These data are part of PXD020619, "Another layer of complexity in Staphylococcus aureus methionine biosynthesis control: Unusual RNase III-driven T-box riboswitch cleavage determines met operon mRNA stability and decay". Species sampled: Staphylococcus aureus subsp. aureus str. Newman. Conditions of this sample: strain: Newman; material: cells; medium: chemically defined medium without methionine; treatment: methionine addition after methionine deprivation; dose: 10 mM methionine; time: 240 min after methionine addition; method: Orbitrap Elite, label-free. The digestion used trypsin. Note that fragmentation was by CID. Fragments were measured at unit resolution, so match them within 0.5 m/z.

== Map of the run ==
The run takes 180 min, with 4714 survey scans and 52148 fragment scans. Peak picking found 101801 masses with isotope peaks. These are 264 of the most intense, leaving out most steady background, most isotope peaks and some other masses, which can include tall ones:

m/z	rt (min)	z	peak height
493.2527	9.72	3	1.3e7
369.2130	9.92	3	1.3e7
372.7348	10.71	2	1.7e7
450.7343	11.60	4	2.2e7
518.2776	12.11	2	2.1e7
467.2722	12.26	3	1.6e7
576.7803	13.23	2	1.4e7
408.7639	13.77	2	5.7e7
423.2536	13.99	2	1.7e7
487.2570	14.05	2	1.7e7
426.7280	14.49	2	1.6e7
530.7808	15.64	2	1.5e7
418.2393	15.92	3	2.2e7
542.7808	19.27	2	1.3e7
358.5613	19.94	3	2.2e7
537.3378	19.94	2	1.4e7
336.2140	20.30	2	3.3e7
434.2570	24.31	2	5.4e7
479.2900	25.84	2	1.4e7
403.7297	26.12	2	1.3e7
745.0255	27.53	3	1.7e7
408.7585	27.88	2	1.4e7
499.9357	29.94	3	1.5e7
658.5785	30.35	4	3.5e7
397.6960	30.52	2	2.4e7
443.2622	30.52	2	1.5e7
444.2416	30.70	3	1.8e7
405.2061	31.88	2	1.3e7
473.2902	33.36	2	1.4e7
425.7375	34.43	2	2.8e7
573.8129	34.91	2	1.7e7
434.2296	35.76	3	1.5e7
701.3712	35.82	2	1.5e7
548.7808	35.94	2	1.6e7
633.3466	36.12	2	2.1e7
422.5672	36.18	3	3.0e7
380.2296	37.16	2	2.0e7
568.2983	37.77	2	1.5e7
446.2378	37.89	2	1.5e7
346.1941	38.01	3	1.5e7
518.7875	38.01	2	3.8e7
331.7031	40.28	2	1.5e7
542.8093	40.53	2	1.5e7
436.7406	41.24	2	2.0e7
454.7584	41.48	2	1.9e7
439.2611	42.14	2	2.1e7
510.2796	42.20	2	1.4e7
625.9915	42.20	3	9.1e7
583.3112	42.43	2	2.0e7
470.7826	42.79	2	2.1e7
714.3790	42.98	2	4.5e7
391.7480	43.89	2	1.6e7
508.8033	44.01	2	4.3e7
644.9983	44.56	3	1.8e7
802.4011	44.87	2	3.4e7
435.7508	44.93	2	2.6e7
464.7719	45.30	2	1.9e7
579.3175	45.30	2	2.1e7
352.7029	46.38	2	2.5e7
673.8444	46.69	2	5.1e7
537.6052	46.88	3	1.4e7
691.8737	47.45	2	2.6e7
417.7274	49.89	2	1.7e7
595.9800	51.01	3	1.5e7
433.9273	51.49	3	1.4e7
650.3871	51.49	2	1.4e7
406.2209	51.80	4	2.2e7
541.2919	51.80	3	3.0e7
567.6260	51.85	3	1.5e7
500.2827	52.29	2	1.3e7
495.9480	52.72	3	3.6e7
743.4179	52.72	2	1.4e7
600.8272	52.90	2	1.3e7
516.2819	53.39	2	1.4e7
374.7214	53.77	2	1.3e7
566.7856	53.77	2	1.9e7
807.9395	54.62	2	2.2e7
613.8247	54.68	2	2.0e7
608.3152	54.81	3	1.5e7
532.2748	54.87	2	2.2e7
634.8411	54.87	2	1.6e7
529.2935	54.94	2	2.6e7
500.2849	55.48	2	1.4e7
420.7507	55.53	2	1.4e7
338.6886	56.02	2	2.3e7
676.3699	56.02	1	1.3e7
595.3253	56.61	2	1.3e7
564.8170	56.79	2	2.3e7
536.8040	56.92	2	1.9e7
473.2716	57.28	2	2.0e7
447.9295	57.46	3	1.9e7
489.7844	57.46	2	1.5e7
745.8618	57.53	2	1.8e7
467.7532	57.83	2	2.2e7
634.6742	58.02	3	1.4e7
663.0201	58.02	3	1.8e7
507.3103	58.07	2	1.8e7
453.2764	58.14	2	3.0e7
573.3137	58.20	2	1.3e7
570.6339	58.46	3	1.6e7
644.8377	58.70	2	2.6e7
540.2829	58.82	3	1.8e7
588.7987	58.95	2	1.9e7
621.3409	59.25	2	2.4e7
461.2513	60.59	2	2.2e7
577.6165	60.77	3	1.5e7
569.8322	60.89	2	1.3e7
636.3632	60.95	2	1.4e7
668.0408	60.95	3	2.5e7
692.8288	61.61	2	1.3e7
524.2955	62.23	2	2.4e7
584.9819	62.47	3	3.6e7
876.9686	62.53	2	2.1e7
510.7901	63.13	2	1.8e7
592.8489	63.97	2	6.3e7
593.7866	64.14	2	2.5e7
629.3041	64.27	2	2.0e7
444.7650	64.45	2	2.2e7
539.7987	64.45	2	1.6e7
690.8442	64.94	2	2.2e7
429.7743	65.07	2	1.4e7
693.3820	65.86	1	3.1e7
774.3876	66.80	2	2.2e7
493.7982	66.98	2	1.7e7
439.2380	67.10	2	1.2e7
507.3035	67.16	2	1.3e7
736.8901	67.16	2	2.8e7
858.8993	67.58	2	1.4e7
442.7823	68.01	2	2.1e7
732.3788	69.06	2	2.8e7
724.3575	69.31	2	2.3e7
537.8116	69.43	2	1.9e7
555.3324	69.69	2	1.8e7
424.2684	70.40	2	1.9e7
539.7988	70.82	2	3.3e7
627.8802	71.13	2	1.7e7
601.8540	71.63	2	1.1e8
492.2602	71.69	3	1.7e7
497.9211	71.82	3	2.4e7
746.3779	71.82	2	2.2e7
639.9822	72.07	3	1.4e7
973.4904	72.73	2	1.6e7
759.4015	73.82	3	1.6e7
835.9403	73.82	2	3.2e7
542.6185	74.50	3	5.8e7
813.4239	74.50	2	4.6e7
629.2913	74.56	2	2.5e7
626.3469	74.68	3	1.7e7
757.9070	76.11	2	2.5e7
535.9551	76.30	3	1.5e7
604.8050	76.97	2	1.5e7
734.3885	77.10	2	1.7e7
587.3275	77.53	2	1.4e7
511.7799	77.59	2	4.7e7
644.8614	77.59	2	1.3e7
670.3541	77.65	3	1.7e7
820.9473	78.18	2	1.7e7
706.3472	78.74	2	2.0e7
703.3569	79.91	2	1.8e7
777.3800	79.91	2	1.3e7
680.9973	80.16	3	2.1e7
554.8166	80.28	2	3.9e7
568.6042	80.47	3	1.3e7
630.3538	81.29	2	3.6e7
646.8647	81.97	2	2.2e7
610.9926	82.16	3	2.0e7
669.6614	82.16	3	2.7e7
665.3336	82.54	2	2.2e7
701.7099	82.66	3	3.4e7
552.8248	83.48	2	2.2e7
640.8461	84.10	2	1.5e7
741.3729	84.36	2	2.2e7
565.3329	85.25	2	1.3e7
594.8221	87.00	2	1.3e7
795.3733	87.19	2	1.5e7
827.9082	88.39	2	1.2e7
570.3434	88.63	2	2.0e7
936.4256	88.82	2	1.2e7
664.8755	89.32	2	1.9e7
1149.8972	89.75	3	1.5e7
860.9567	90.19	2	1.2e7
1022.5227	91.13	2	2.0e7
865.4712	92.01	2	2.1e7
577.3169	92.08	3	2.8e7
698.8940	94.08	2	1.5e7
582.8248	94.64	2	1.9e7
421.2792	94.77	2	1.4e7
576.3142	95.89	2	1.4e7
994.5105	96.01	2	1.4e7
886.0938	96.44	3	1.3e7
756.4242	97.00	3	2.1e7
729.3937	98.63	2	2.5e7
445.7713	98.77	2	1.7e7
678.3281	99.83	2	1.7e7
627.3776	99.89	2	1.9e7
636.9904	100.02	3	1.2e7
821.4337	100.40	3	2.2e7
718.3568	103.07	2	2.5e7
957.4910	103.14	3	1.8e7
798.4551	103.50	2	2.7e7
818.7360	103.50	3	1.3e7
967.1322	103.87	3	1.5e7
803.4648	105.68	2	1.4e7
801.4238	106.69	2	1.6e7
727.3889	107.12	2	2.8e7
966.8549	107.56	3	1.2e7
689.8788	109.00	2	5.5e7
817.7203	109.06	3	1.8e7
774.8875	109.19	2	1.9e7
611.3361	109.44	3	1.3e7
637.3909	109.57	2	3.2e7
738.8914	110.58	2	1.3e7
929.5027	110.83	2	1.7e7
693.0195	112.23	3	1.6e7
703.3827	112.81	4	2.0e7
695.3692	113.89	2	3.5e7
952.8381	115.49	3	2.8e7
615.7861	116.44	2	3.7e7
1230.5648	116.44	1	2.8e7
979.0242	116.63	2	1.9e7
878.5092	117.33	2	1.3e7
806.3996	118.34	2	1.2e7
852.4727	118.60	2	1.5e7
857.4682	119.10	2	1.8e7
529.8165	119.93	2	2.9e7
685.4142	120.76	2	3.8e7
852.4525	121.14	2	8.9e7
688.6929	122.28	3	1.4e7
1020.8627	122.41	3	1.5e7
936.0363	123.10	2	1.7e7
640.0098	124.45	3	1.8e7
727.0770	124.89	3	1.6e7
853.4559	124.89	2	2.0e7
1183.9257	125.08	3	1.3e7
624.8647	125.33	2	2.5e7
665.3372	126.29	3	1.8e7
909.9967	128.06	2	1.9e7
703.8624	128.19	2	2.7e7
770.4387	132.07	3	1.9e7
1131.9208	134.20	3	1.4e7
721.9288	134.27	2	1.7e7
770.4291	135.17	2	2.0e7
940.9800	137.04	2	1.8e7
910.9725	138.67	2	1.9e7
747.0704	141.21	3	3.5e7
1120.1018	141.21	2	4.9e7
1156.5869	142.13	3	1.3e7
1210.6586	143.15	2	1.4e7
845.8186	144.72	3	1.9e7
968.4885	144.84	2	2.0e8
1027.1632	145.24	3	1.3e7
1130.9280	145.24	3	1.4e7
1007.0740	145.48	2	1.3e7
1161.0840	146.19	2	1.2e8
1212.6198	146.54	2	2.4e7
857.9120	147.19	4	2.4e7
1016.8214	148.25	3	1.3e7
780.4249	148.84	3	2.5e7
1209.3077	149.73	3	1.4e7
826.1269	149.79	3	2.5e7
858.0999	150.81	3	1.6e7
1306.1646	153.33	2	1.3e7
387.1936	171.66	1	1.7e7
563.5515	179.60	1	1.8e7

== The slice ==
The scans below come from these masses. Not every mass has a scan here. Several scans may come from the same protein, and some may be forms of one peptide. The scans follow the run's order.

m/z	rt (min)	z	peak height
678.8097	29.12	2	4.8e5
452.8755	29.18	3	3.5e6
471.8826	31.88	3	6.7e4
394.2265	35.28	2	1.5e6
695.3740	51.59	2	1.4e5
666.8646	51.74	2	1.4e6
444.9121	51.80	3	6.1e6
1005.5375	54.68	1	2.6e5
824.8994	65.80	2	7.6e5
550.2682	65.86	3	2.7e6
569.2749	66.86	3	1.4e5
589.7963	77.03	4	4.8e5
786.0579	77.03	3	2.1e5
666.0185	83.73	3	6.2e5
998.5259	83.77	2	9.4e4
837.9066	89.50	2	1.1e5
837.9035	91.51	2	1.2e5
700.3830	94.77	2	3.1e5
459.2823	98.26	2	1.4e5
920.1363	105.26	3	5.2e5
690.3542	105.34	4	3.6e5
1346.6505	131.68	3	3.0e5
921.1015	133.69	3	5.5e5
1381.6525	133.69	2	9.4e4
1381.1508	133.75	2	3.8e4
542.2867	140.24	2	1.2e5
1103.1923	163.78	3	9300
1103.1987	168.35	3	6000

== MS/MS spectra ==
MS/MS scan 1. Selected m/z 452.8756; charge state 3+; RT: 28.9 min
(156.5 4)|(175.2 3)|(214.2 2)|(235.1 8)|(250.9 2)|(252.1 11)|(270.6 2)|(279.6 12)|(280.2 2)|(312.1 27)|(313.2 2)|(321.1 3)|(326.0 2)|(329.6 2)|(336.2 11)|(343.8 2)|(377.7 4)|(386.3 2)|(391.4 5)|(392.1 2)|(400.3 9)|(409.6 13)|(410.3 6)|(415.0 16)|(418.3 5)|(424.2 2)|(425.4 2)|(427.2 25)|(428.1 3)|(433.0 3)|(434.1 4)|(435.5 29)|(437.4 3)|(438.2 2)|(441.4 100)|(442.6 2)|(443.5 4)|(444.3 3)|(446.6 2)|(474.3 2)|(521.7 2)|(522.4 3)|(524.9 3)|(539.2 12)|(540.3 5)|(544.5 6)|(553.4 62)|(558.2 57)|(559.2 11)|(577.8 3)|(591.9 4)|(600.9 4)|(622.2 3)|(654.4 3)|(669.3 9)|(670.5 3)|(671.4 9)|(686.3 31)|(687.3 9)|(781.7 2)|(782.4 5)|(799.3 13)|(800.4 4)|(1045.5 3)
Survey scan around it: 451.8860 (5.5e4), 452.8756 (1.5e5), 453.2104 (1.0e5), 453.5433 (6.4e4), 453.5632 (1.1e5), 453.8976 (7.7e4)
Putative IDs:
1) NHGTEFLMDHR (confidence 99%)
Interpreted peaks: 553.4 = y9++; 558.2 = y4; 686.3 = b6; 312.1 = y2; 427.2 = y3; 415.0 = y10+++; 409.6 = y6++; 799.3 = b7; 539.2 = b5; 279.6 = y4++; 559.2 = y4 isotope; 336.2 = y5++; 252.1 = b2; 400.3 = b7++; 671.4 = y5; 687.3 = b6 isotope; 669.3 = b6-NH3; 235.1 = b2-NH3; 782.4 = b7-NH3; 540.3 = b5 isotope; 156.5 = y2++; 591.9 = b10++; 428.1 = y3 isotope; 175.2 = y1; 1045.5 = b9; 670.5 = b6-NH3 isotope; 524.9 = y8++; 343.8 = b6++; 214.2 = y3++; 474.3 = y7++

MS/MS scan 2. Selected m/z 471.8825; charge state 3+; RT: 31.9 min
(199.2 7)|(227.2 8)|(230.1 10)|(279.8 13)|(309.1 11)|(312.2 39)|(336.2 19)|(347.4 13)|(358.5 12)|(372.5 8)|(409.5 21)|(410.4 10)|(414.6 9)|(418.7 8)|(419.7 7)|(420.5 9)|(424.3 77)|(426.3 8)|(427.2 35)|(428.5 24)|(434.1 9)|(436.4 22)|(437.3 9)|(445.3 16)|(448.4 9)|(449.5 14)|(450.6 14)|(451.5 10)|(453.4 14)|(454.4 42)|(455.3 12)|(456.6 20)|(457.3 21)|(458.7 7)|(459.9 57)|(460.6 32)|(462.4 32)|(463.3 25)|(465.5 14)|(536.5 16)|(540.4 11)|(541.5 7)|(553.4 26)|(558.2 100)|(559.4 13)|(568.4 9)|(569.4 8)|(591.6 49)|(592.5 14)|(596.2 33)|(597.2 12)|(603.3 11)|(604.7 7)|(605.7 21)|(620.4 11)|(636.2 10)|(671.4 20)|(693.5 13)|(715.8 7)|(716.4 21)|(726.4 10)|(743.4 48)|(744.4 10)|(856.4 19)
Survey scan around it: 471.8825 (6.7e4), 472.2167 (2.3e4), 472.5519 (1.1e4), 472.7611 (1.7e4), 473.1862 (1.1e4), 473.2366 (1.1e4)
Against scan 1, the neutral mass is about 57.02 Da heavier. The peaks in common include scan 1's y2, y3, y4, y4++, y5, y5++ and y9++. Moved by the same mass, divided by the ion's charge: scan 1's b2 to 309.1, b5 to 596.2, b6 to 743.4, b6++ to 372.5, b7 to 856.4.
Putative IDs:
1) [Carbamidomethyl]-NHGTEFLMDHR (confidence 60%)
2) NH[Carbamidomethyl]GTEFLMDHR (confidence 10%)
3) none of these (confidence 30%)
Too few site-determining ions to place the modification firmly.
Interpreted peaks for the leading candidate: 558.2 = y4; 743.4 = b6; 312.2 = y2; 427.2 = y3; 596.2 = b5; 553.4 = y9++; 671.4 = y5; 336.2 = y5++; 856.4 = b7; 559.4 = y4 isotope; 279.8 = y4++; 597.2 = b5 isotope; 620.4 = b10++; 309.1 = b2; 744.4 = b6 isotope; 372.5 = b6++

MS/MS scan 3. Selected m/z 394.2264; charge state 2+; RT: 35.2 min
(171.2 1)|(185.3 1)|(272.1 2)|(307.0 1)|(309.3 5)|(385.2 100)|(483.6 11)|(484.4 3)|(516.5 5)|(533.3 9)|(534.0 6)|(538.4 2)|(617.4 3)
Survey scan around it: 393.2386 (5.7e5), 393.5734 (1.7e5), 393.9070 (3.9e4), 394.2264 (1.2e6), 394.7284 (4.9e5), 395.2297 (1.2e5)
Putative IDs:
1) VATPFPR (confidence 60%)
2) none of these (confidence 40%)
Interpreted peaks: 385.2 = p-H2O++; 309.3 = y5++; 617.4 = y5; 171.2 = b2

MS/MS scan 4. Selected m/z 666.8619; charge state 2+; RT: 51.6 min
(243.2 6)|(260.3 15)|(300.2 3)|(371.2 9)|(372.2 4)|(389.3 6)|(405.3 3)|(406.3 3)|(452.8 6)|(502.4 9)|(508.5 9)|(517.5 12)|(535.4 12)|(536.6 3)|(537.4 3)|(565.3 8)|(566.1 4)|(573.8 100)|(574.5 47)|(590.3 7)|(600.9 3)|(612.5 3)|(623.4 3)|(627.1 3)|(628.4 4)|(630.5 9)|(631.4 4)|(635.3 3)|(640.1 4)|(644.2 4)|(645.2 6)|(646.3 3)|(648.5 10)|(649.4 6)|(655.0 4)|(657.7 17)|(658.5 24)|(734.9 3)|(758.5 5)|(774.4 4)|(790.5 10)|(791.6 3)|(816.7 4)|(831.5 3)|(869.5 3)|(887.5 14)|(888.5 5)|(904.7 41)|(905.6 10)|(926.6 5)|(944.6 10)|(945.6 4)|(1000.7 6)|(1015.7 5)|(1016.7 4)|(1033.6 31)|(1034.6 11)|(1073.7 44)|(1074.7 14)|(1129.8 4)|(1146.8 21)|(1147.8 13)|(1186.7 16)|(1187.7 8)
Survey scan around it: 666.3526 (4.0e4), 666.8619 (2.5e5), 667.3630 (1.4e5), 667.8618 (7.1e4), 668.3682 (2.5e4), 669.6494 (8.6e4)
Putative IDs:
1) SVLENC[Carbamidomethyl]KLELK (confidence 99%)
Interpreted peaks: 573.8 = y9++; 1073.7 = b9; 904.7 = y7; 1033.6 = y8; 1146.8 = y9; 657.7 = p-H2O++; 1186.7 = b10; 260.3 = y2; 887.5 = y7-NH3; 1074.7 = b9 isotope; 1147.8 = y9 isotope; 517.5 = y8++; 1034.6 = y8 isotope; 790.5 = y6; 905.6 = y7 isotope; 944.6 = b8; 502.4 = y4; 508.5 = y8-H2O++; 371.2 = y3-H2O; 630.5 = y5; 1187.7 = b10 isotope; 243.2 = y2-NH3; 389.3 = y3; 888.5 = y7-NH3 isotope; 1015.7 = y8-H2O; 926.6 = b8-H2O; 631.4 = y5 isotope; 1129.8 = y9-NH3; 945.6 = b8 isotope; 791.6 = y6 isotope; 300.2 = b3; 612.5 = y5-H2O; 831.5 = b7

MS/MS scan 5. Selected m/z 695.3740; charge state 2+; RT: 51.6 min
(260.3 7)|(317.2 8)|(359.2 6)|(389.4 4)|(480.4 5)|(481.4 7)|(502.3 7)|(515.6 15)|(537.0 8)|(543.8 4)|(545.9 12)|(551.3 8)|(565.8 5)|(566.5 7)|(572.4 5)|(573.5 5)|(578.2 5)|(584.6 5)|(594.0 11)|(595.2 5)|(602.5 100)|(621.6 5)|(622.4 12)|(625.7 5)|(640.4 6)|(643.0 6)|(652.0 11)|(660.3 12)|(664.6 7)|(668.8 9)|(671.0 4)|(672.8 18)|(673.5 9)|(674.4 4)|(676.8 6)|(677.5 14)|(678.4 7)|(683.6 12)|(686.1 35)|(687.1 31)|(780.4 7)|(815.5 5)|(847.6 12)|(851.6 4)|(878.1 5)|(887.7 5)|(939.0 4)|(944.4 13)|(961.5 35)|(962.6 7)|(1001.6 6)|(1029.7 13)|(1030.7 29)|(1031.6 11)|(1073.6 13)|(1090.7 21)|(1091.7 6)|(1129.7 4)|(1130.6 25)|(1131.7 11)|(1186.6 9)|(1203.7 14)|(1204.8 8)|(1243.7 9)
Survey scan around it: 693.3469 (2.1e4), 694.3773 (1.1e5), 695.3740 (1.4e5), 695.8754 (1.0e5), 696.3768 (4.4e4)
Against scan 4, this peptide measures about 57.02 Da heavier. Recurring here: scan 4's y2, y3 and y4. Shifted by that mass: scan 4's b8 to 1001.6, b9 to 1130.6, b10 to 1243.7, y6 to 847.6, y7 to 961.5.
Putative IDs:
1) SVLENC[Carbamidomethyl]K[Carbamidomethyl]LELK (confidence 90%)
Interpreted peaks: 602.5 = y9++; 961.5 = y7; 686.1 = p-H2O++; 1130.6 = b9; 1090.7 = y8; 1203.7 = y9; 1073.6 = y8-NH3; 545.9 = y8++; 847.6 = y6; 622.4 = b10++; 1131.7 = b9 isotope; 652.0 = y10++; 1243.7 = b10; 1204.8 = y9 isotope; 962.6 = y7 isotope; 481.4 = y7++; 502.3 = y4; 260.3 = y2; 1091.7 = y8 isotope; 1001.6 = b8; 389.4 = y3

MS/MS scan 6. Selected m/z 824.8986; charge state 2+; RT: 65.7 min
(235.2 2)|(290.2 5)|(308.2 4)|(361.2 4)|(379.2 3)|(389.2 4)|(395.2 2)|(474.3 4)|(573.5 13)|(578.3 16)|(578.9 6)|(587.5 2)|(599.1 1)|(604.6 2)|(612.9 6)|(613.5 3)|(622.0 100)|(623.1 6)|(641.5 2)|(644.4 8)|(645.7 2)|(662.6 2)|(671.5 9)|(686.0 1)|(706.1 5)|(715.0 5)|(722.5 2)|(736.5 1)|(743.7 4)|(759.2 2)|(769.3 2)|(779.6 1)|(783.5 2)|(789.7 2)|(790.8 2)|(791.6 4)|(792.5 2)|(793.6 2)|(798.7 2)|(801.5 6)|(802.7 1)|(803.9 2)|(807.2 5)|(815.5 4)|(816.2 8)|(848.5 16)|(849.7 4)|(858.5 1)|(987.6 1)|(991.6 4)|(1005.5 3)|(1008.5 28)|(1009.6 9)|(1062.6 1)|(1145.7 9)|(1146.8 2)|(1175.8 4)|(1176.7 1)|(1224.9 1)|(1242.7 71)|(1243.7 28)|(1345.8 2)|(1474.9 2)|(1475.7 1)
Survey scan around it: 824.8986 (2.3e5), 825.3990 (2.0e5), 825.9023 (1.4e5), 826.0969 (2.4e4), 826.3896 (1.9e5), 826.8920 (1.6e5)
Putative IDs:
1) YGSVPHC[Carbamidomethyl]GFGLGLER (confidence 99%)
Interpreted peaks: 622.0 = y11++; 1242.7 = y11; 1008.5 = y9; 1243.7 = y11 isotope; 848.5 = y8; 573.5 = y10++; 1009.6 = y9 isotope; 671.5 = y12++; 1145.7 = y10; 644.4 = y6; 612.9 = y11-H2O++; 801.5 = b7; 290.2 = b3-H2O; 706.1 = y13-H2O++; 715.0 = y13++; 389.2 = b4-H2O; 743.7 = y14++; 474.3 = y4; 849.7 = y8 isotope; 1175.8 = b11; 308.2 = b3; 991.6 = y9-NH3; 791.6 = y7; 379.2 = a4; 613.5 = a6; 1005.5 = b9; 1345.8 = b13; 641.5 = b6; 1474.9 = b14; 1146.8 = y10 isotope; 792.5 = y7 isotope; 1176.7 = b11 isotope; 1475.7 = b14 isotope

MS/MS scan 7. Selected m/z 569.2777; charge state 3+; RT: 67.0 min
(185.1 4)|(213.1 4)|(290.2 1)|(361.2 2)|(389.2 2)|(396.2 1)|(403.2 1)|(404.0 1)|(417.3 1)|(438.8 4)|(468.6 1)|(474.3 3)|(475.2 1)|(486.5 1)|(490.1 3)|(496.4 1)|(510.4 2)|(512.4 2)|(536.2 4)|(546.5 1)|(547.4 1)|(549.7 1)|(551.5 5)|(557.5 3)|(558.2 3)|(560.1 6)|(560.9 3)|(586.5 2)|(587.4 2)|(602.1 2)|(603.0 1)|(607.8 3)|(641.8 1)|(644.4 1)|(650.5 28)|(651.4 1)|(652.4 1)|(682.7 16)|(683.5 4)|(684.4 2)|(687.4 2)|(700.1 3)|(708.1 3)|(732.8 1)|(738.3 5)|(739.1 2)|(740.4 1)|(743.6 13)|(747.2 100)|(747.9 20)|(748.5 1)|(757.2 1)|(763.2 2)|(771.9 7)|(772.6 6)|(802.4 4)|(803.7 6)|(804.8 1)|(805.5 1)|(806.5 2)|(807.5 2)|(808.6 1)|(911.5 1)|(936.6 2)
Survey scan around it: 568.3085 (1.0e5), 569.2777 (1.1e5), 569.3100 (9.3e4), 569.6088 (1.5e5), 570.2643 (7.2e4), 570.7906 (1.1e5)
Relative to scan 6, this peptide measures about 57.03 Da heavier. The peaks in common include scan 6's y4. Shifted by that mass, divided by the ion's charge: that scan's y11++ to 650.5, y12++ to 700.1, y13++ to 743.6, y14++ to 771.9.
Putative IDs:
1) YGSVPH[Carbamidomethyl]C[Carbamidomethyl]GFGLGLER (confidence 70%)
2) none of these (confidence 30%)
Interpreted peaks: 650.5 = y11++; 743.6 = y13++; 771.9 = y14++; 474.3 = y4; 700.1 = y12++; 607.8 = b11-H2O++; 475.2 = y4 isotope

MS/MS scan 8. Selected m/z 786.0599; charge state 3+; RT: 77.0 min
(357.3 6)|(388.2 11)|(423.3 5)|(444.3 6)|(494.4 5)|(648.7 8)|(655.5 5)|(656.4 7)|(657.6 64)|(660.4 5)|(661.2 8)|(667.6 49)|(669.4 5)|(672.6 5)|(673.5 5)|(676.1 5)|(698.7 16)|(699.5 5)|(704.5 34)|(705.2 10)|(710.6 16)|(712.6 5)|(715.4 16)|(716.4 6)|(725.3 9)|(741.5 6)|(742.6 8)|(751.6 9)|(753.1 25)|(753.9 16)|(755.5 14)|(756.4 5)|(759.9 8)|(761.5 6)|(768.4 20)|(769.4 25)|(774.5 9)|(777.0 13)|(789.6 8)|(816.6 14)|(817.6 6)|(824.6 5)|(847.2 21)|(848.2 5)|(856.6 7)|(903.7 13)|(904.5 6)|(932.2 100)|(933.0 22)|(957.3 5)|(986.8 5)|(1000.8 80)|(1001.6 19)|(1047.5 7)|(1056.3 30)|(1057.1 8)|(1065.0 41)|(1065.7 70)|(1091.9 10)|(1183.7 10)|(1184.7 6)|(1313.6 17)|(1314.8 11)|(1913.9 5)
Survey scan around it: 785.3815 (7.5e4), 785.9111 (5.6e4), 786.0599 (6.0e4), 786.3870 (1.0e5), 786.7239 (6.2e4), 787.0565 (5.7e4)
Putative IDs:
1) VKEHGLDEEAYSYYLDLRR (confidence 99%)
Interpreted peaks: 932.2 = y15++; 1000.8 = y16++; 667.6 = y16+++; 1065.0 = y17++; 704.5 = y17-H2O+++; 753.1 = y18+++ or b13-NH3++; 847.2 = y13++; 710.6 = y17+++; 903.7 = y14++; 1091.9 = b18++; 725.3 = y11++; 789.6 = y12++; 444.3 = y3; 357.3 = b3; 660.4 = y10++; 672.6 = y5; 676.1 = b17+++; 655.5 = y5-NH3; 957.3 = b16++; 494.4 = b4

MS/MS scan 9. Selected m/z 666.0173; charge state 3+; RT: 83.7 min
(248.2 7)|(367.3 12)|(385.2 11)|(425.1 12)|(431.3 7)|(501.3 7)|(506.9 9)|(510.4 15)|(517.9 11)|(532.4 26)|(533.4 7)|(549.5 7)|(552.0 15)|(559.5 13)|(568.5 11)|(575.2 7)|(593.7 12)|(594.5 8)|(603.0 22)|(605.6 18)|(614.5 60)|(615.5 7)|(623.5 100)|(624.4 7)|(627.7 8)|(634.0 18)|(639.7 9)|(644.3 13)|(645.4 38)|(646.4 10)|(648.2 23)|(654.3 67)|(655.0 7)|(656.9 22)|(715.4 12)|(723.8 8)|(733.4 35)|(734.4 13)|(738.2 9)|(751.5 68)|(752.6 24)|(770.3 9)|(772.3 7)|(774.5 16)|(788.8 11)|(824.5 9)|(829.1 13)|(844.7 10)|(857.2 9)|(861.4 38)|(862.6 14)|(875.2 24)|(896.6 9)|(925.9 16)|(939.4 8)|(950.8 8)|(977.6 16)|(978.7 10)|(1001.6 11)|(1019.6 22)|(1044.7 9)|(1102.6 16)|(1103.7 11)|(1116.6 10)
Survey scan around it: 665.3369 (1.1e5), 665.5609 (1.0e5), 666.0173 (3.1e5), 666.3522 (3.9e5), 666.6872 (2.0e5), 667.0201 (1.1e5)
Putative IDs:
1) PPILTASAPEGTSELFHTK (confidence 99%)
Interpreted peaks: 623.5 = y11++; 751.5 = b8; 614.5 = y11-H2O++; 861.4 = y7; 645.4 = y5; 532.4 = y4; 875.2 = b17++; 752.6 = b8 isotope; 1019.6 = y9; 603.0 = b13-H2O++; 634.0 = y18+++; 774.5 = y6; 925.9 = b18++; 977.6 = b10; 510.4 = y9++; 862.6 = y7 isotope; 559.5 = b12-H2O++; 425.1 = b9++; 367.3 = y3-H2O; 385.2 = y3; 1001.6 = y9-H2O; 568.5 = b12++; 517.9 = b11++; 788.8 = y15++; 646.4 = y5 isotope; 978.7 = b10 isotope; 738.2 = y14++; 248.2 = y2; 533.4 = y4 isotope; 501.3 = y9-H2O++; 431.3 = y7++

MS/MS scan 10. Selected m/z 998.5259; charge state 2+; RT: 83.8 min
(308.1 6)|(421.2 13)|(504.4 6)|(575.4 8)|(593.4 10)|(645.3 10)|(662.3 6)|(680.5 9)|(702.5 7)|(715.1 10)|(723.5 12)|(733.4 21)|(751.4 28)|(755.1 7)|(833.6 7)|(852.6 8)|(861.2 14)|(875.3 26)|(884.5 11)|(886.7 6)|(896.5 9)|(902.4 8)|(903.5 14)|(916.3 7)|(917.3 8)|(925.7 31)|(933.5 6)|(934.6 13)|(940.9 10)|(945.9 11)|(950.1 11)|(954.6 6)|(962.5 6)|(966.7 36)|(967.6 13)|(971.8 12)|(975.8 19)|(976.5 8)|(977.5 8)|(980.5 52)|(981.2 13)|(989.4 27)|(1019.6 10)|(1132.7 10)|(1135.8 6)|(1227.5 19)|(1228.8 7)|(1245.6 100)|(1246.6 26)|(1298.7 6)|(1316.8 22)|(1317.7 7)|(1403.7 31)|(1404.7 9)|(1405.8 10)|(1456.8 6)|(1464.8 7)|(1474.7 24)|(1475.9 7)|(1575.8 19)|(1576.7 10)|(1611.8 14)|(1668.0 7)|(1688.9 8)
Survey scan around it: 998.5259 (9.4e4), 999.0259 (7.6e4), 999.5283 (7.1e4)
Same neutral mass as scan 9, at another charge and at about the same time. Recurring here: that scan's b8, b10, b18++, y5 and y9.
Putative IDs:
1) PPILTASAPEGTSELFHTK (confidence 99%)
Interpreted peaks: 1245.6 = y11; 925.7 = b18++; 1403.7 = y13; 751.4 = b8; 989.4 = p-H2O++; 1246.6 = y11 isotope; 1474.7 = y14; 1316.8 = y12; 733.4 = b8-H2O; 1575.8 = y15; 1611.8 = b16; 421.2 = b4; 723.5 = a8; 950.1 = y18++; 1576.7 = y15 isotope; 593.4 = b6; 645.3 = y5; 1019.6 = y9; 680.5 = b7; 1404.7 = y13 isotope; 977.5 = b10; 1688.9 = y16; 575.4 = b6-H2O; 1317.7 = y12 isotope; 1464.8 = b15; 702.5 = y13++; 504.4 = b5-H2O; 962.5 = y8; 1298.7 = y12-H2O; 1456.8 = y14-H2O; 662.3 = b7-H2O; 308.1 = b3

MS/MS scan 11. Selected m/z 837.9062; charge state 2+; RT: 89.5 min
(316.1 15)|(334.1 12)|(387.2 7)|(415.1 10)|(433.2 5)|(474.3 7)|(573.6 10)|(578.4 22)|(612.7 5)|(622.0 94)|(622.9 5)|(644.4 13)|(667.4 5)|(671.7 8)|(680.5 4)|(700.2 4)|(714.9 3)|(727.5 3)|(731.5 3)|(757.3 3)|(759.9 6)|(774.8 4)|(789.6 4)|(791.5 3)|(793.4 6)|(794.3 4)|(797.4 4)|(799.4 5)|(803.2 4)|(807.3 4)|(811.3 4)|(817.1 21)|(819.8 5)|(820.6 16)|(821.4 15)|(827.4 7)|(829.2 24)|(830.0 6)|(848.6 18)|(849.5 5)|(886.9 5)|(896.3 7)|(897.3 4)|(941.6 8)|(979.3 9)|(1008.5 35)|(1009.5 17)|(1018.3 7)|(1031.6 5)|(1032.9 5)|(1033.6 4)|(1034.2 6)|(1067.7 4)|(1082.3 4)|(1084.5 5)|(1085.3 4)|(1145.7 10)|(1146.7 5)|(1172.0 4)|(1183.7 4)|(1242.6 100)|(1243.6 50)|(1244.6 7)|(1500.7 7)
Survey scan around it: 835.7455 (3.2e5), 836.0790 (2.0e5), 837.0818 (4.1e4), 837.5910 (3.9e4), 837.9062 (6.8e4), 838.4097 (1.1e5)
Relative to scan 6, the neutral mass is about 26.02 Da heavier. The peaks in common include that scan's y7, y8, y9, y10, y10++, y11, y11++ and y13++. Shifted by that mass: that scan's b3 to 334.1, b6 to 667.4, b7 to 827.4, b9 to 1031.6, b14 to 1500.7.
Putative IDs:
1) [Delta:H(2)C(2)]-YGSVPHC[Carbamidomethyl]GFGLGLER (confidence 85%)
2) none of these (confidence 15%)
Interpreted peaks: 1242.6 = y11; 622.0 = y11++; 1243.6 = y11 isotope; 1008.5 = y9; 829.2 = p-H2O++; 848.6 = y8; 1009.5 = y9 isotope; 316.1 = b3-H2O; 644.4 = y6; 334.1 = b3; 1145.7 = y10; 573.6 = y10++; 474.3 = y4; 827.4 = b7; 1500.7 = b14; 849.5 = y8 isotope; 1146.7 = y10 isotope; 1031.6 = b9; 667.4 = b6; 433.2 = b4; 799.4 = a7; 1183.7 = b11-H2O; 791.5 = y7; 714.9 = y13++

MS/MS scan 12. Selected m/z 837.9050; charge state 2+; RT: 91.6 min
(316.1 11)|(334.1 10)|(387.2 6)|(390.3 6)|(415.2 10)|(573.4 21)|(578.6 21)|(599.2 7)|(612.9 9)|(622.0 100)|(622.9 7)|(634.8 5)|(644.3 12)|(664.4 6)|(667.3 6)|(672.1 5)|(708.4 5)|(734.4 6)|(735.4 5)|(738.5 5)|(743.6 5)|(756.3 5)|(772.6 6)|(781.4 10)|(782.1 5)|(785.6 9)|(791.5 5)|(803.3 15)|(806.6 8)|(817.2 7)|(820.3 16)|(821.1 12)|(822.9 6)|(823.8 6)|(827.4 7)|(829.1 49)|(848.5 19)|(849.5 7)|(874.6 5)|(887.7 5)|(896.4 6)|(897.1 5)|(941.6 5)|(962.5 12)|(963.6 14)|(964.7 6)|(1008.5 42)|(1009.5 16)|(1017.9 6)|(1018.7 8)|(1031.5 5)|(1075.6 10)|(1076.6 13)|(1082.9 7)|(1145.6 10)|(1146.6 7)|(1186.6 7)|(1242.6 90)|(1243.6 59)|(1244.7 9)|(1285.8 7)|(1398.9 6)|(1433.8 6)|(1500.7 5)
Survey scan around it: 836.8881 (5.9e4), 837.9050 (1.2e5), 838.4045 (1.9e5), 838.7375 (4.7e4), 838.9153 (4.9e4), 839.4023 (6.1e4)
Same precursor as scan 11, but 2 min later. The peaks in common include that scan's y6, y7, y8, y9, y10, y10++, y11 and y11++.
Putative IDs:
1) [Delta:H(2)C(2)]-YGSVPHC[Carbamidomethyl]GFGLGLER (confidence 70%)
2) none of these (confidence 30%)
Interpreted peaks: 622.0 = y11++; 1242.6 = y11; 1243.6 = y11 isotope; 829.1 = p-H2O++; 1008.5 = y9; 573.4 = y10++; 848.5 = y8; 1009.5 = y9 isotope; 644.3 = y6; 316.1 = b3-H2O; 415.2 = b4-H2O; 1145.6 = y10; 334.1 = b3; 612.9 = y11-H2O++; 849.5 = y8 isotope; 1146.6 = y10 isotope; 827.4 = b7; 667.3 = b6; 734.4 = y14-H2O++; 791.5 = y7; 1500.7 = b14; 1031.5 = b9; 743.6 = y14++

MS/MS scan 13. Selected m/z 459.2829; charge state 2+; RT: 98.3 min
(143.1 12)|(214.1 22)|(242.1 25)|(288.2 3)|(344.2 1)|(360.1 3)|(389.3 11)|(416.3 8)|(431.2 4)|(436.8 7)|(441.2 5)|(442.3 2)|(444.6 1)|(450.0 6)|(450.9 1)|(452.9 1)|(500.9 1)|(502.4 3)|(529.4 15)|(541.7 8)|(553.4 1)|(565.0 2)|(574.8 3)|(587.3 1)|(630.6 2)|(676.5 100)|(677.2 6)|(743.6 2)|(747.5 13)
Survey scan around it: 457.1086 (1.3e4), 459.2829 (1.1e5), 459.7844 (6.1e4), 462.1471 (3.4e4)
Putative IDs:
1) [Carbamidomethyl]-IAFLQLR (confidence 85%)
2) none of these (confidence 15%)
Interpreted peaks: 676.5 = y5; 242.1 = b2; 214.1 = a2; 529.4 = y4; 747.5 = y6; 143.1 = a1; 389.3 = b3; 416.3 = y3; 502.4 = b4; 288.2 = y2; 743.6 = b6

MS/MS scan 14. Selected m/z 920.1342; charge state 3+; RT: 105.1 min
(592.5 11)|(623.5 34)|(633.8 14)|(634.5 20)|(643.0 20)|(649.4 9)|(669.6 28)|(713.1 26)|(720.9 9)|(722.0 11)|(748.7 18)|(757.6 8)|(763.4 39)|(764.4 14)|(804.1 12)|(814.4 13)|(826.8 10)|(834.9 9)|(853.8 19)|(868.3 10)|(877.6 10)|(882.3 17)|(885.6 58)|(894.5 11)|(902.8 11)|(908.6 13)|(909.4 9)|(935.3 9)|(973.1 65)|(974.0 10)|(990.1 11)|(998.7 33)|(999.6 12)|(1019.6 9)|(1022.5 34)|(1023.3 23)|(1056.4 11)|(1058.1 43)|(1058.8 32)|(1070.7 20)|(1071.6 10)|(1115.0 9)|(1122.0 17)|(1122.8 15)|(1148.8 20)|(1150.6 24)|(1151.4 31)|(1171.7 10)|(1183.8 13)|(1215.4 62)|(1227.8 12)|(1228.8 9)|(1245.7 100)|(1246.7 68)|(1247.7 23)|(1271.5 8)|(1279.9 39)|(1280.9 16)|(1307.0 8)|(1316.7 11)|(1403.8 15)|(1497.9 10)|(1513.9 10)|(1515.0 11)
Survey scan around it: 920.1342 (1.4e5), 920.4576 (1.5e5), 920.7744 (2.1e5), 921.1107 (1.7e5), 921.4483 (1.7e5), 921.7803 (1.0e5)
Against scan 10, the neutral mass is about 762.34 Da heavier. The peaks in common include that scan's y9, y11, y12 and y13. Moved by the same mass, divided by the ion's charge: that scan's b3 to 1070.7 (b10 here), b4 to 1183.8 (b11 here), b8 to 1513.9 (b15 here), b18++ to 1307.0 (b25++ here).
Putative IDs:
1) DGFTKVDPPILTASAPEGTSELFHTK (confidence 90%)
Interpreted peaks: 1245.7 = y11; 1246.7 = y11 isotope; 763.4 = b7; 623.5 = y11++; 998.7 = y19++; 669.6 = b13-H2O++; 713.1 = b14-H2O++; 643.0 = b12++; 1070.7 = b10; 1148.8 = y10; 748.7 = b15-H2O++; 1403.8 = y13; 764.4 = b7 isotope; 1183.8 = b11; 1227.8 = y11-H2O; 722.0 = b14++; 1515.0 = b15 isotope; 592.5 = b11++; 1056.4 = y20++; 1316.7 = y12; 1513.9 = b15; 1071.6 = b10 isotope; 1228.8 = y11-H2O isotope; 1019.6 = y9; 1307.0 = b25++; 757.6 = b15++

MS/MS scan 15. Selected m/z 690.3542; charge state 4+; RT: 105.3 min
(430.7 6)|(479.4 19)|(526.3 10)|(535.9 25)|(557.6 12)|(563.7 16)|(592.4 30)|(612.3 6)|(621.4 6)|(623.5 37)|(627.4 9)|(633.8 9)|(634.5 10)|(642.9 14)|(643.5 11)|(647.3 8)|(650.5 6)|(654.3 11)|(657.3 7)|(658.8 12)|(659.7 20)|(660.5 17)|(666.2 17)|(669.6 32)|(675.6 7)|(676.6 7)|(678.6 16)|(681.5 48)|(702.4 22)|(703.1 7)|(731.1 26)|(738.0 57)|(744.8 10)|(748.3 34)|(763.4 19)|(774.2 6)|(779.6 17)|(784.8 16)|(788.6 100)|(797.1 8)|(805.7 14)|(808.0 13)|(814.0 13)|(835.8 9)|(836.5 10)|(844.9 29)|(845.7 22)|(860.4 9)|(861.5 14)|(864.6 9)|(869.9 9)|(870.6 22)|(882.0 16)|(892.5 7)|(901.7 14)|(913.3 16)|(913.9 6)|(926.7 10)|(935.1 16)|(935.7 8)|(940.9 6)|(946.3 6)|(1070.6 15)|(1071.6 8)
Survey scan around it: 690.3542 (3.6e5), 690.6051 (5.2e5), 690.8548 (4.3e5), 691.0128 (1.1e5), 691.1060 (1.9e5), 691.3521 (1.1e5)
The same neutral mass as scan 14, at another charge and at about the same time. Shared peaks include scan 14's b7, b10, b11++, b12++ and y11++.
Putative IDs:
1) DGFTKVDPPILTASAPEGTSELFHTK (confidence 99%)
Interpreted peaks: 788.6 = y15++; 738.0 = y14++; 623.5 = y11++; 748.3 = b15-H2O++; 669.6 = b13-H2O++; 592.4 = b11++; 844.9 = y16++; 535.9 = b10++; 702.4 = y13++; 870.6 = b17++; 479.4 = b9++; 763.4 = b7; 678.6 = b13++; 1070.6 = b10; 861.5 = y7; 642.9 = b12++; 901.7 = y17++; 814.0 = y23+++; 627.4 = y5-H2O; 860.4 = b8; 1071.6 = b10 isotope; 797.1 = b16-H2O++; 892.5 = y17-H2O++; 430.7 = b8++

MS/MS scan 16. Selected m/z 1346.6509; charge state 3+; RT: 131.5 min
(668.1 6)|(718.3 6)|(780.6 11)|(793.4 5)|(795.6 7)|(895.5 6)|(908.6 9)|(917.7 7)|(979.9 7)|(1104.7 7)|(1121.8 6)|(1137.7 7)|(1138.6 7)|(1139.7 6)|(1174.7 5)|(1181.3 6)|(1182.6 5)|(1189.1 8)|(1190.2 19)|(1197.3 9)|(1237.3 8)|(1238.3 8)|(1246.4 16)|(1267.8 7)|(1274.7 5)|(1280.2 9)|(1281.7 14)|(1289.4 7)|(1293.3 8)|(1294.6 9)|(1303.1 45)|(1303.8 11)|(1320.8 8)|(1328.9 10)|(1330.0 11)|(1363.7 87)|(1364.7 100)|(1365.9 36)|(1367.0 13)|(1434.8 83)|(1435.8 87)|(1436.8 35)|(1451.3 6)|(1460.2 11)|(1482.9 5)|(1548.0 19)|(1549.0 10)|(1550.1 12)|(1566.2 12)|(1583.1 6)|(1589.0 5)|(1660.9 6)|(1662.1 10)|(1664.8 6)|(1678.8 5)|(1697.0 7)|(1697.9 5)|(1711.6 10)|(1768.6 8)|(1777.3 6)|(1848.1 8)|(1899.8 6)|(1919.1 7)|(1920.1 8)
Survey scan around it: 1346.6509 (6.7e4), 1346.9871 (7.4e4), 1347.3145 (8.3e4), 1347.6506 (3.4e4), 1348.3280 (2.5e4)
Putative IDs:
1) IKPFYMQPNPEN[Deamidated]EETVLC[Carbamidomethyl]ADLIAPEGYGEIIGGSER (confidence 40%)
2) IKPFYMQPNPENEETVLC[Carbamidomethyl]ADLIAPEGYGEIIGGSER via the M+1 peak (confidence 35%)
3) IKPFYMQPN[Deamidated]PENEETVLC[Carbamidomethyl]ADLIAPEGYGEIIGGSER (confidence 15%)
A deamidated peptide is hard to tell from a heavier isotope of the unmodified one.
Interpreted peaks for the leading candidate: 1435.8 = y14 isotope; 1363.7 = y13; 1434.8 = y14; 1303.1 = b22++; 1548.0 = y15; 1246.4 = b21++; 1566.2 = y29++; 780.6 = b6; 1460.2 = y27++; 1549.0 = y15 isotope; 908.6 = b7; 1920.1 = b16 isotope; 1237.3 = b21-H2O++; 1919.1 = b16; 1137.7 = y11; 795.6 = b13++; 917.7 = y9; 1138.6 = y11 isotope; 1660.9 = y16

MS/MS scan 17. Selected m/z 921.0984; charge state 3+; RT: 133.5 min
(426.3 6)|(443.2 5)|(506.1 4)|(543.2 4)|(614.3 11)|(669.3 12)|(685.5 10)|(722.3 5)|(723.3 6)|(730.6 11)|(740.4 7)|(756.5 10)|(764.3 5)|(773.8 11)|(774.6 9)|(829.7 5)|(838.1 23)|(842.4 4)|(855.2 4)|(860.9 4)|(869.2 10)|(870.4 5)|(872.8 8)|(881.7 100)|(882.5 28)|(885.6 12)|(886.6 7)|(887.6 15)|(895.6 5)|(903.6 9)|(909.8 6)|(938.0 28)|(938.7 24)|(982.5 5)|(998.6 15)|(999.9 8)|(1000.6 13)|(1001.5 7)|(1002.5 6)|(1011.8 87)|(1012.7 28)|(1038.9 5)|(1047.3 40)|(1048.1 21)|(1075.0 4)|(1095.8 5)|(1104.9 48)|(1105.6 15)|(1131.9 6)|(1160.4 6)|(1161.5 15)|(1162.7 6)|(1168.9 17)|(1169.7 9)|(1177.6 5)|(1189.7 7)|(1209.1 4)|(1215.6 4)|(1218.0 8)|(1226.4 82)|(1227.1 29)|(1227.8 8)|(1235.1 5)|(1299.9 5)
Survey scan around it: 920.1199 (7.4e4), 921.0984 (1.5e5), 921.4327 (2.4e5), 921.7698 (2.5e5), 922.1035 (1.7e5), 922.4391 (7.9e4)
Putative IDs:
1) YFDQDAFLSQSGQLYLEAAAMAHGK (confidence 99%)
Interpreted peaks: 881.7 = y17++; 1011.8 = y19++; 1226.4 = y23++; 1104.9 = y21++; 1047.3 = y20++; 938.0 = y18++; 838.1 = y16++; 1168.9 = y22++; 887.6 = b7; 998.6 = y10; 1161.5 = y11; 1000.6 = b8; 885.6 = y9; 669.3 = b5; 614.3 = y6; 730.6 = y14++; 685.5 = y7; 756.5 = y8; 1001.5 = b8 isotope; 740.4 = b6; 886.6 = y9 isotope; 723.3 = b6-NH3; 426.3 = b3; 982.5 = b8-H2O; 1215.6 = b10

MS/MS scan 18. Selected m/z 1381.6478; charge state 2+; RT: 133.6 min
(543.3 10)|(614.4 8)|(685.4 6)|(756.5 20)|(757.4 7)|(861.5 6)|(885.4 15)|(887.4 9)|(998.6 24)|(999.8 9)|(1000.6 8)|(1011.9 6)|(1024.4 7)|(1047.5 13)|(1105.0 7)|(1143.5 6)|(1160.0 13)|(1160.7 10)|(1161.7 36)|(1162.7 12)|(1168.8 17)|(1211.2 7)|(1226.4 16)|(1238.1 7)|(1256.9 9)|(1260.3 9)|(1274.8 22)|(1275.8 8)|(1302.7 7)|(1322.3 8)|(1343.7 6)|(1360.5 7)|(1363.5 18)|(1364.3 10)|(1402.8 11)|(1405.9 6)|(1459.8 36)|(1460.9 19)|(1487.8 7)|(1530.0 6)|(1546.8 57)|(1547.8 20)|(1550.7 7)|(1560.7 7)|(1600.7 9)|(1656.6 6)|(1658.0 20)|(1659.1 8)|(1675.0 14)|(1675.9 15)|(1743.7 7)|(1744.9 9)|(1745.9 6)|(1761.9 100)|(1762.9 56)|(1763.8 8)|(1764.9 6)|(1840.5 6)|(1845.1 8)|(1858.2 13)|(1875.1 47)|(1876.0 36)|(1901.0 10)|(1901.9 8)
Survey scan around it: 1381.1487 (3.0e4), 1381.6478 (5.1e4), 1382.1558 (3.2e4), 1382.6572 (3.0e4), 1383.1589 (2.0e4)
Putative IDs:
1) YFDQDAFLSQSGQLYLEAAAMAHGK via the M+1 peak (confidence 98%)
Interpreted peaks: 1761.9 = y17; 1546.8 = y15; 1762.9 = y17 isotope; 1875.1 = y18; 1459.8 = y14; 1876.0 = y18 isotope; 1161.7 = y11; 998.6 = y10; 1274.8 = y12; 756.5 = y8; 1658.0 = y16-NH3; 1547.8 = y15 isotope; 1460.9 = y14 isotope; 1168.8 = y22++; 1226.4 = y23++; 885.4 = y9; 1675.9 = y16 isotope; 1675.0 = y16; 1162.7 = y11 isotope; 1402.8 = y13; 543.3 = y5; 1600.7 = b14; 887.4 = b7; 1744.9 = y17-NH3; 999.8 = y10 isotope; 614.4 = y6; 1275.8 = y12 isotope; 1659.1 = y16-NH3 isotope; 757.4 = y8 isotope; 1487.8 = b13; 1302.7 = b11; 1011.9 = y19++; 685.4 = y7

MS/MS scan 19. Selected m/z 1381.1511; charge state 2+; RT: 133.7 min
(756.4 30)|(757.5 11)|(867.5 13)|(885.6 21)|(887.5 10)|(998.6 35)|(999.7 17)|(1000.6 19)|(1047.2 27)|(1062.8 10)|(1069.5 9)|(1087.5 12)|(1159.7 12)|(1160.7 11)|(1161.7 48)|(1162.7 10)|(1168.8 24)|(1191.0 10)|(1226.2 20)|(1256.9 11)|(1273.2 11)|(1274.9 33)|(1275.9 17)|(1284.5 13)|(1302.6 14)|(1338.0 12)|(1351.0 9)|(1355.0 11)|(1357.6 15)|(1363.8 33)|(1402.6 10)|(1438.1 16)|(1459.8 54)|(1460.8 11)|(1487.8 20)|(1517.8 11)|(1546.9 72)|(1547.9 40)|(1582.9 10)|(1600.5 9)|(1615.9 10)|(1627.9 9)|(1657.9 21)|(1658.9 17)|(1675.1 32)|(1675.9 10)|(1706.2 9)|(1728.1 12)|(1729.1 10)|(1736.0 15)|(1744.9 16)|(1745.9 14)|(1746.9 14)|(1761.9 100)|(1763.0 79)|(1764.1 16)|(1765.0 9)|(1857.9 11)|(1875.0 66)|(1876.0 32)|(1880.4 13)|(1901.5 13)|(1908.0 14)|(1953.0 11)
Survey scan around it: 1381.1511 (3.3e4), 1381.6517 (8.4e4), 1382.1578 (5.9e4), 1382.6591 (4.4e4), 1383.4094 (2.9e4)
The same neutral mass as scan 17, at another charge and at about the same time. Recurring here: scan 17's b8, y8, y9, y10, y11, y20++, y22++ and y23++.
Putative IDs:
1) YFDQDAFLSQSGQLYLEAAAMAHGK (confidence 99%)
Interpreted peaks: 1761.9 = y17; 1763.0 = y17 isotope; 1546.9 = y15; 1875.0 = y18; 1459.8 = y14; 1161.7 = y11; 1547.9 = y15 isotope; 998.6 = y10; 1274.9 = y12; 1876.0 = y18 isotope; 1675.1 = y16; 756.4 = y8; 1047.2 = y20++; 1168.8 = y22++; 1657.9 = y16-NH3; 885.6 = y9; 1487.8 = b13; 1226.2 = y23++; 1000.6 = b8; 1275.9 = y12 isotope; 999.7 = y10 isotope; 1658.9 = y16-NH3 isotope; 1744.9 = y17-NH3; 1302.6 = b11; 867.5 = y9-H2O; 1087.5 = b9; 1460.8 = y14 isotope; 757.5 = y8 isotope; 1857.9 = y18-NH3; 1675.9 = y16 isotope; 1582.9 = b14-H2O; 1402.6 = y13; 887.5 = b7; 1162.7 = y11 isotope; 1069.5 = b9-H2O

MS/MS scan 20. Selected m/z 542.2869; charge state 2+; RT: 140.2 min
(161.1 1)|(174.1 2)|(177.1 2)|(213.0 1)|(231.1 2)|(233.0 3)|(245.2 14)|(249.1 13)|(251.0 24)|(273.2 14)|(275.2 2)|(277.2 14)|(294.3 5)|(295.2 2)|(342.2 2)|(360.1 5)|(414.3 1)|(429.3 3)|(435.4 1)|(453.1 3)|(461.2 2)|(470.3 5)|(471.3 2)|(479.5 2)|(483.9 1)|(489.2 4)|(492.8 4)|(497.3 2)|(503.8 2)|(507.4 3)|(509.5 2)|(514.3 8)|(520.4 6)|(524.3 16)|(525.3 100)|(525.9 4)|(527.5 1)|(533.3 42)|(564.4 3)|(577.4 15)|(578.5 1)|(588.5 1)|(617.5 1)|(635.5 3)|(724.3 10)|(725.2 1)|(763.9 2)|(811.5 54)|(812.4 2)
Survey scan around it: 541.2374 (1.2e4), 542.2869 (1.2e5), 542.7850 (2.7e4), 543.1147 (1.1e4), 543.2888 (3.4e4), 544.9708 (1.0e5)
Putative IDs:
1) [Delta:H(2)C(2)]-VFSFGPTFR (confidence 75%)
2) none of these (confidence 25%)
Interpreted peaks: 811.5 = y7; 533.3 = p-H2O++; 577.4 = y5; 273.2 = b2; 245.2 = a2; 724.3 = y6; 520.4 = y4; 360.1 = b3; 564.4 = b5; 507.4 = b4; 812.4 = y7 isotope; 578.5 = y5 isotope; 725.2 = y6 isotope

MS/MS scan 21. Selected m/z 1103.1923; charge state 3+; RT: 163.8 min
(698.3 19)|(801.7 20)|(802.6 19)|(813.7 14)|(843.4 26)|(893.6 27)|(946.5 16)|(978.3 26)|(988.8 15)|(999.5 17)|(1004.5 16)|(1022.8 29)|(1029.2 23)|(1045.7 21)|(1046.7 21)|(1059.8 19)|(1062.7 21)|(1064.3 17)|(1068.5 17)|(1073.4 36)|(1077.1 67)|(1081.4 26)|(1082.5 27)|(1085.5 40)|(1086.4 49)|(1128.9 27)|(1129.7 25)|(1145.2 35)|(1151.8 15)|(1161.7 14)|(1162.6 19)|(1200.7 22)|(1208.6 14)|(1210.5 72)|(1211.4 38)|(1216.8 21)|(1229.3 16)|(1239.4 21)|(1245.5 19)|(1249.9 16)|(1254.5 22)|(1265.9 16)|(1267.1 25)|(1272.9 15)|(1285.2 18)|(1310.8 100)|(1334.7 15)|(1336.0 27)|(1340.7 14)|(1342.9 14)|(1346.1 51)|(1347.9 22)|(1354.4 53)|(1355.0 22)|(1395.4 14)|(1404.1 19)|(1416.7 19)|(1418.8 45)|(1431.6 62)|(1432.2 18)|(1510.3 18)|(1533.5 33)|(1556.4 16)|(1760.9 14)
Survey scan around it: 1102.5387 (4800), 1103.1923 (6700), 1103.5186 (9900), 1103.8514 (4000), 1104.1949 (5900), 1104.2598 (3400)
Putative IDs:
1) EITQESSLYVTGTITEDN[Deamidated]RSDLGYEMQVK (confidence 70%)
2) EITQESSLYVTGTITEDNRSDLGYEMQ[Deamidated]VK (confidence 15%)
3) none of these (confidence 15%)
Too few site-determining ions to place the modification firmly.
Interpreted peaks for the leading candidate: 1310.8 = y23++; 1210.5 = y21++; 1354.4 = y24++; 1418.8 = y25++; 1533.5 = y27++; 1022.8 = y27+++; 1082.5 = y9; 1128.9 = y20++; 893.6 = y15++; 1267.1 = y22++; 1029.2 = y18++

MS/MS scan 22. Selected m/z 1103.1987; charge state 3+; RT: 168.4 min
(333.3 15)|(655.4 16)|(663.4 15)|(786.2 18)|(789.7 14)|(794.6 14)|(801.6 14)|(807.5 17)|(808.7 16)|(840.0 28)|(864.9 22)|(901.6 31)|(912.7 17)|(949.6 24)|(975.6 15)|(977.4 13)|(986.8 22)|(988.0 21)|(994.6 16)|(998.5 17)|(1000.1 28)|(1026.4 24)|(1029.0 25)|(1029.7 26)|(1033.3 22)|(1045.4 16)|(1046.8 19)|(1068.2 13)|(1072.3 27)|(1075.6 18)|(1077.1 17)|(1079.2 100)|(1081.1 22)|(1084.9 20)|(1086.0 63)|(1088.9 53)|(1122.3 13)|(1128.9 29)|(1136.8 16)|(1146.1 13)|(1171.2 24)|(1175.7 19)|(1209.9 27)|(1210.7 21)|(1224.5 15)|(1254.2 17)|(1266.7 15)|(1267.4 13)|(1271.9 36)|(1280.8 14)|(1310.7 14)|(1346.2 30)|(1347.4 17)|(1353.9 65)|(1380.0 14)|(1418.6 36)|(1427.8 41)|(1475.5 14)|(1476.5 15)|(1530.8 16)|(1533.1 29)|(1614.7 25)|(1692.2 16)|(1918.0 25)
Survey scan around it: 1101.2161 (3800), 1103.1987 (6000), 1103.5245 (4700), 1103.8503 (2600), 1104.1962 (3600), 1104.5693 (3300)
Putative IDs:
1) EITQESSLYVTGTITEDN[Deamidated]RSDLGYEMQVK (confidence 60%)
2) EITQESSLYVTGTITEDNRSDLGYEMQVK via the M+1 peak (confidence 25%)
3) none of these (confidence 15%)
A deamidated peptide is hard to tell from a heavier isotope of the unmodified one.
Interpreted peaks for the leading candidate: 1079.2 = y19++; 1353.9 = y24++; 1418.6 = y25++; 1533.1 = y27++; 1128.9 = y20++; 1029.0 = y18++; 1171.2 = b21++; 807.5 = y21+++; 663.4 = y11++; 1310.7 = y23++; 1267.4 = y22++

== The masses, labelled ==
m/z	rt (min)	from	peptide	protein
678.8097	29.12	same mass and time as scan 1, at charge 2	NHGTEFLMDHR	asnS
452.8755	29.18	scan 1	NHGTEFLMDHR	asnS
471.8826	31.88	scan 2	[Carbamidomethyl]-NHGTEFLMDHR (uncertain)	asnS, if the peptide is right
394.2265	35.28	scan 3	VATPFPR (uncertain)	asnS, if the peptide is right
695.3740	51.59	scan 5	SVLENC[Carbamidomethyl]K[Carbamidomethyl]LELK	asnS
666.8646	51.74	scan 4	SVLENC[Carbamidomethyl]KLELK	asnS
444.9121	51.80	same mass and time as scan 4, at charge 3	SVLENC[Carbamidomethyl]KLELK	asnS
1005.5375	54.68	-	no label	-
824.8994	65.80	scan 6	YGSVPHC[Carbamidomethyl]GFGLGLER	asnS
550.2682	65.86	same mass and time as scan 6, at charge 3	YGSVPHC[Carbamidomethyl]GFGLGLER	asnS
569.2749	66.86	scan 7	YGSVPH[Carbamidomethyl]C[Carbamidomethyl]GFGLGLER (uncertain)	asnS, if the peptide is right
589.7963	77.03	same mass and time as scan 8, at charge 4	VKEHGLDEEAYSYYLDLRR	asnS
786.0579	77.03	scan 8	VKEHGLDEEAYSYYLDLRR	asnS
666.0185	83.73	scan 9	PPILTASAPEGTSELFHTK	asnS
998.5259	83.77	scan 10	PPILTASAPEGTSELFHTK	asnS
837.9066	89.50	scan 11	[Delta:H(2)C(2)]-YGSVPHC[Carbamidomethyl]GFGLGLER	asnS
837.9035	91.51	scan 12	[Delta:H(2)C(2)]-YGSVPHC[Carbamidomethyl]GFGLGLER (uncertain)	asnS, if the peptide is right
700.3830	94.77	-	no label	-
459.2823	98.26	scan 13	[Carbamidomethyl]-IAFLQLR	asnS
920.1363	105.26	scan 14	DGFTKVDPPILTASAPEGTSELFHTK	asnS
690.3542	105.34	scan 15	DGFTKVDPPILTASAPEGTSELFHTK	asnS
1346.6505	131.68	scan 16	IKPFYMQPNPEN[Deamidated]EETVLC[Carbamidomethyl]ADLIAPEGYGEIIGGSER (uncertain)	asnS
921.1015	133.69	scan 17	YFDQDAFLSQSGQLYLEAAAMAHGK	asnS
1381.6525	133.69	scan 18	YFDQDAFLSQSGQLYLEAAAMAHGK via the M+1 peak	asnS
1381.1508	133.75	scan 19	YFDQDAFLSQSGQLYLEAAAMAHGK	asnS
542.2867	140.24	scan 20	[Delta:H(2)C(2)]-VFSFGPTFR (uncertain)	asnS, if the peptide is right
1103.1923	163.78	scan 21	EITQESSLYVTGTITEDN[Deamidated]RSDLGYEMQVK (site uncertain)	asnS
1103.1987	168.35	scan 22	EITQESSLYVTGTITEDN[Deamidated]RSDLGYEMQVK (uncertain)	asnS

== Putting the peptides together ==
- Scans 1, 4, 5, 6, 8, 9, 10, 11, 13, 14, 15, 16, 17, 18, 19, 21 and 22: 10 peptides of Asparagine--tRNA ligase (asnS, A6QH05). These scans cover residues 31-37, 62-90, 107-117, 147-197, 248-258, 325-360 and 371-404 of its 430 residues. Scans 2, 3, 7, 12 and 20 may belong here too.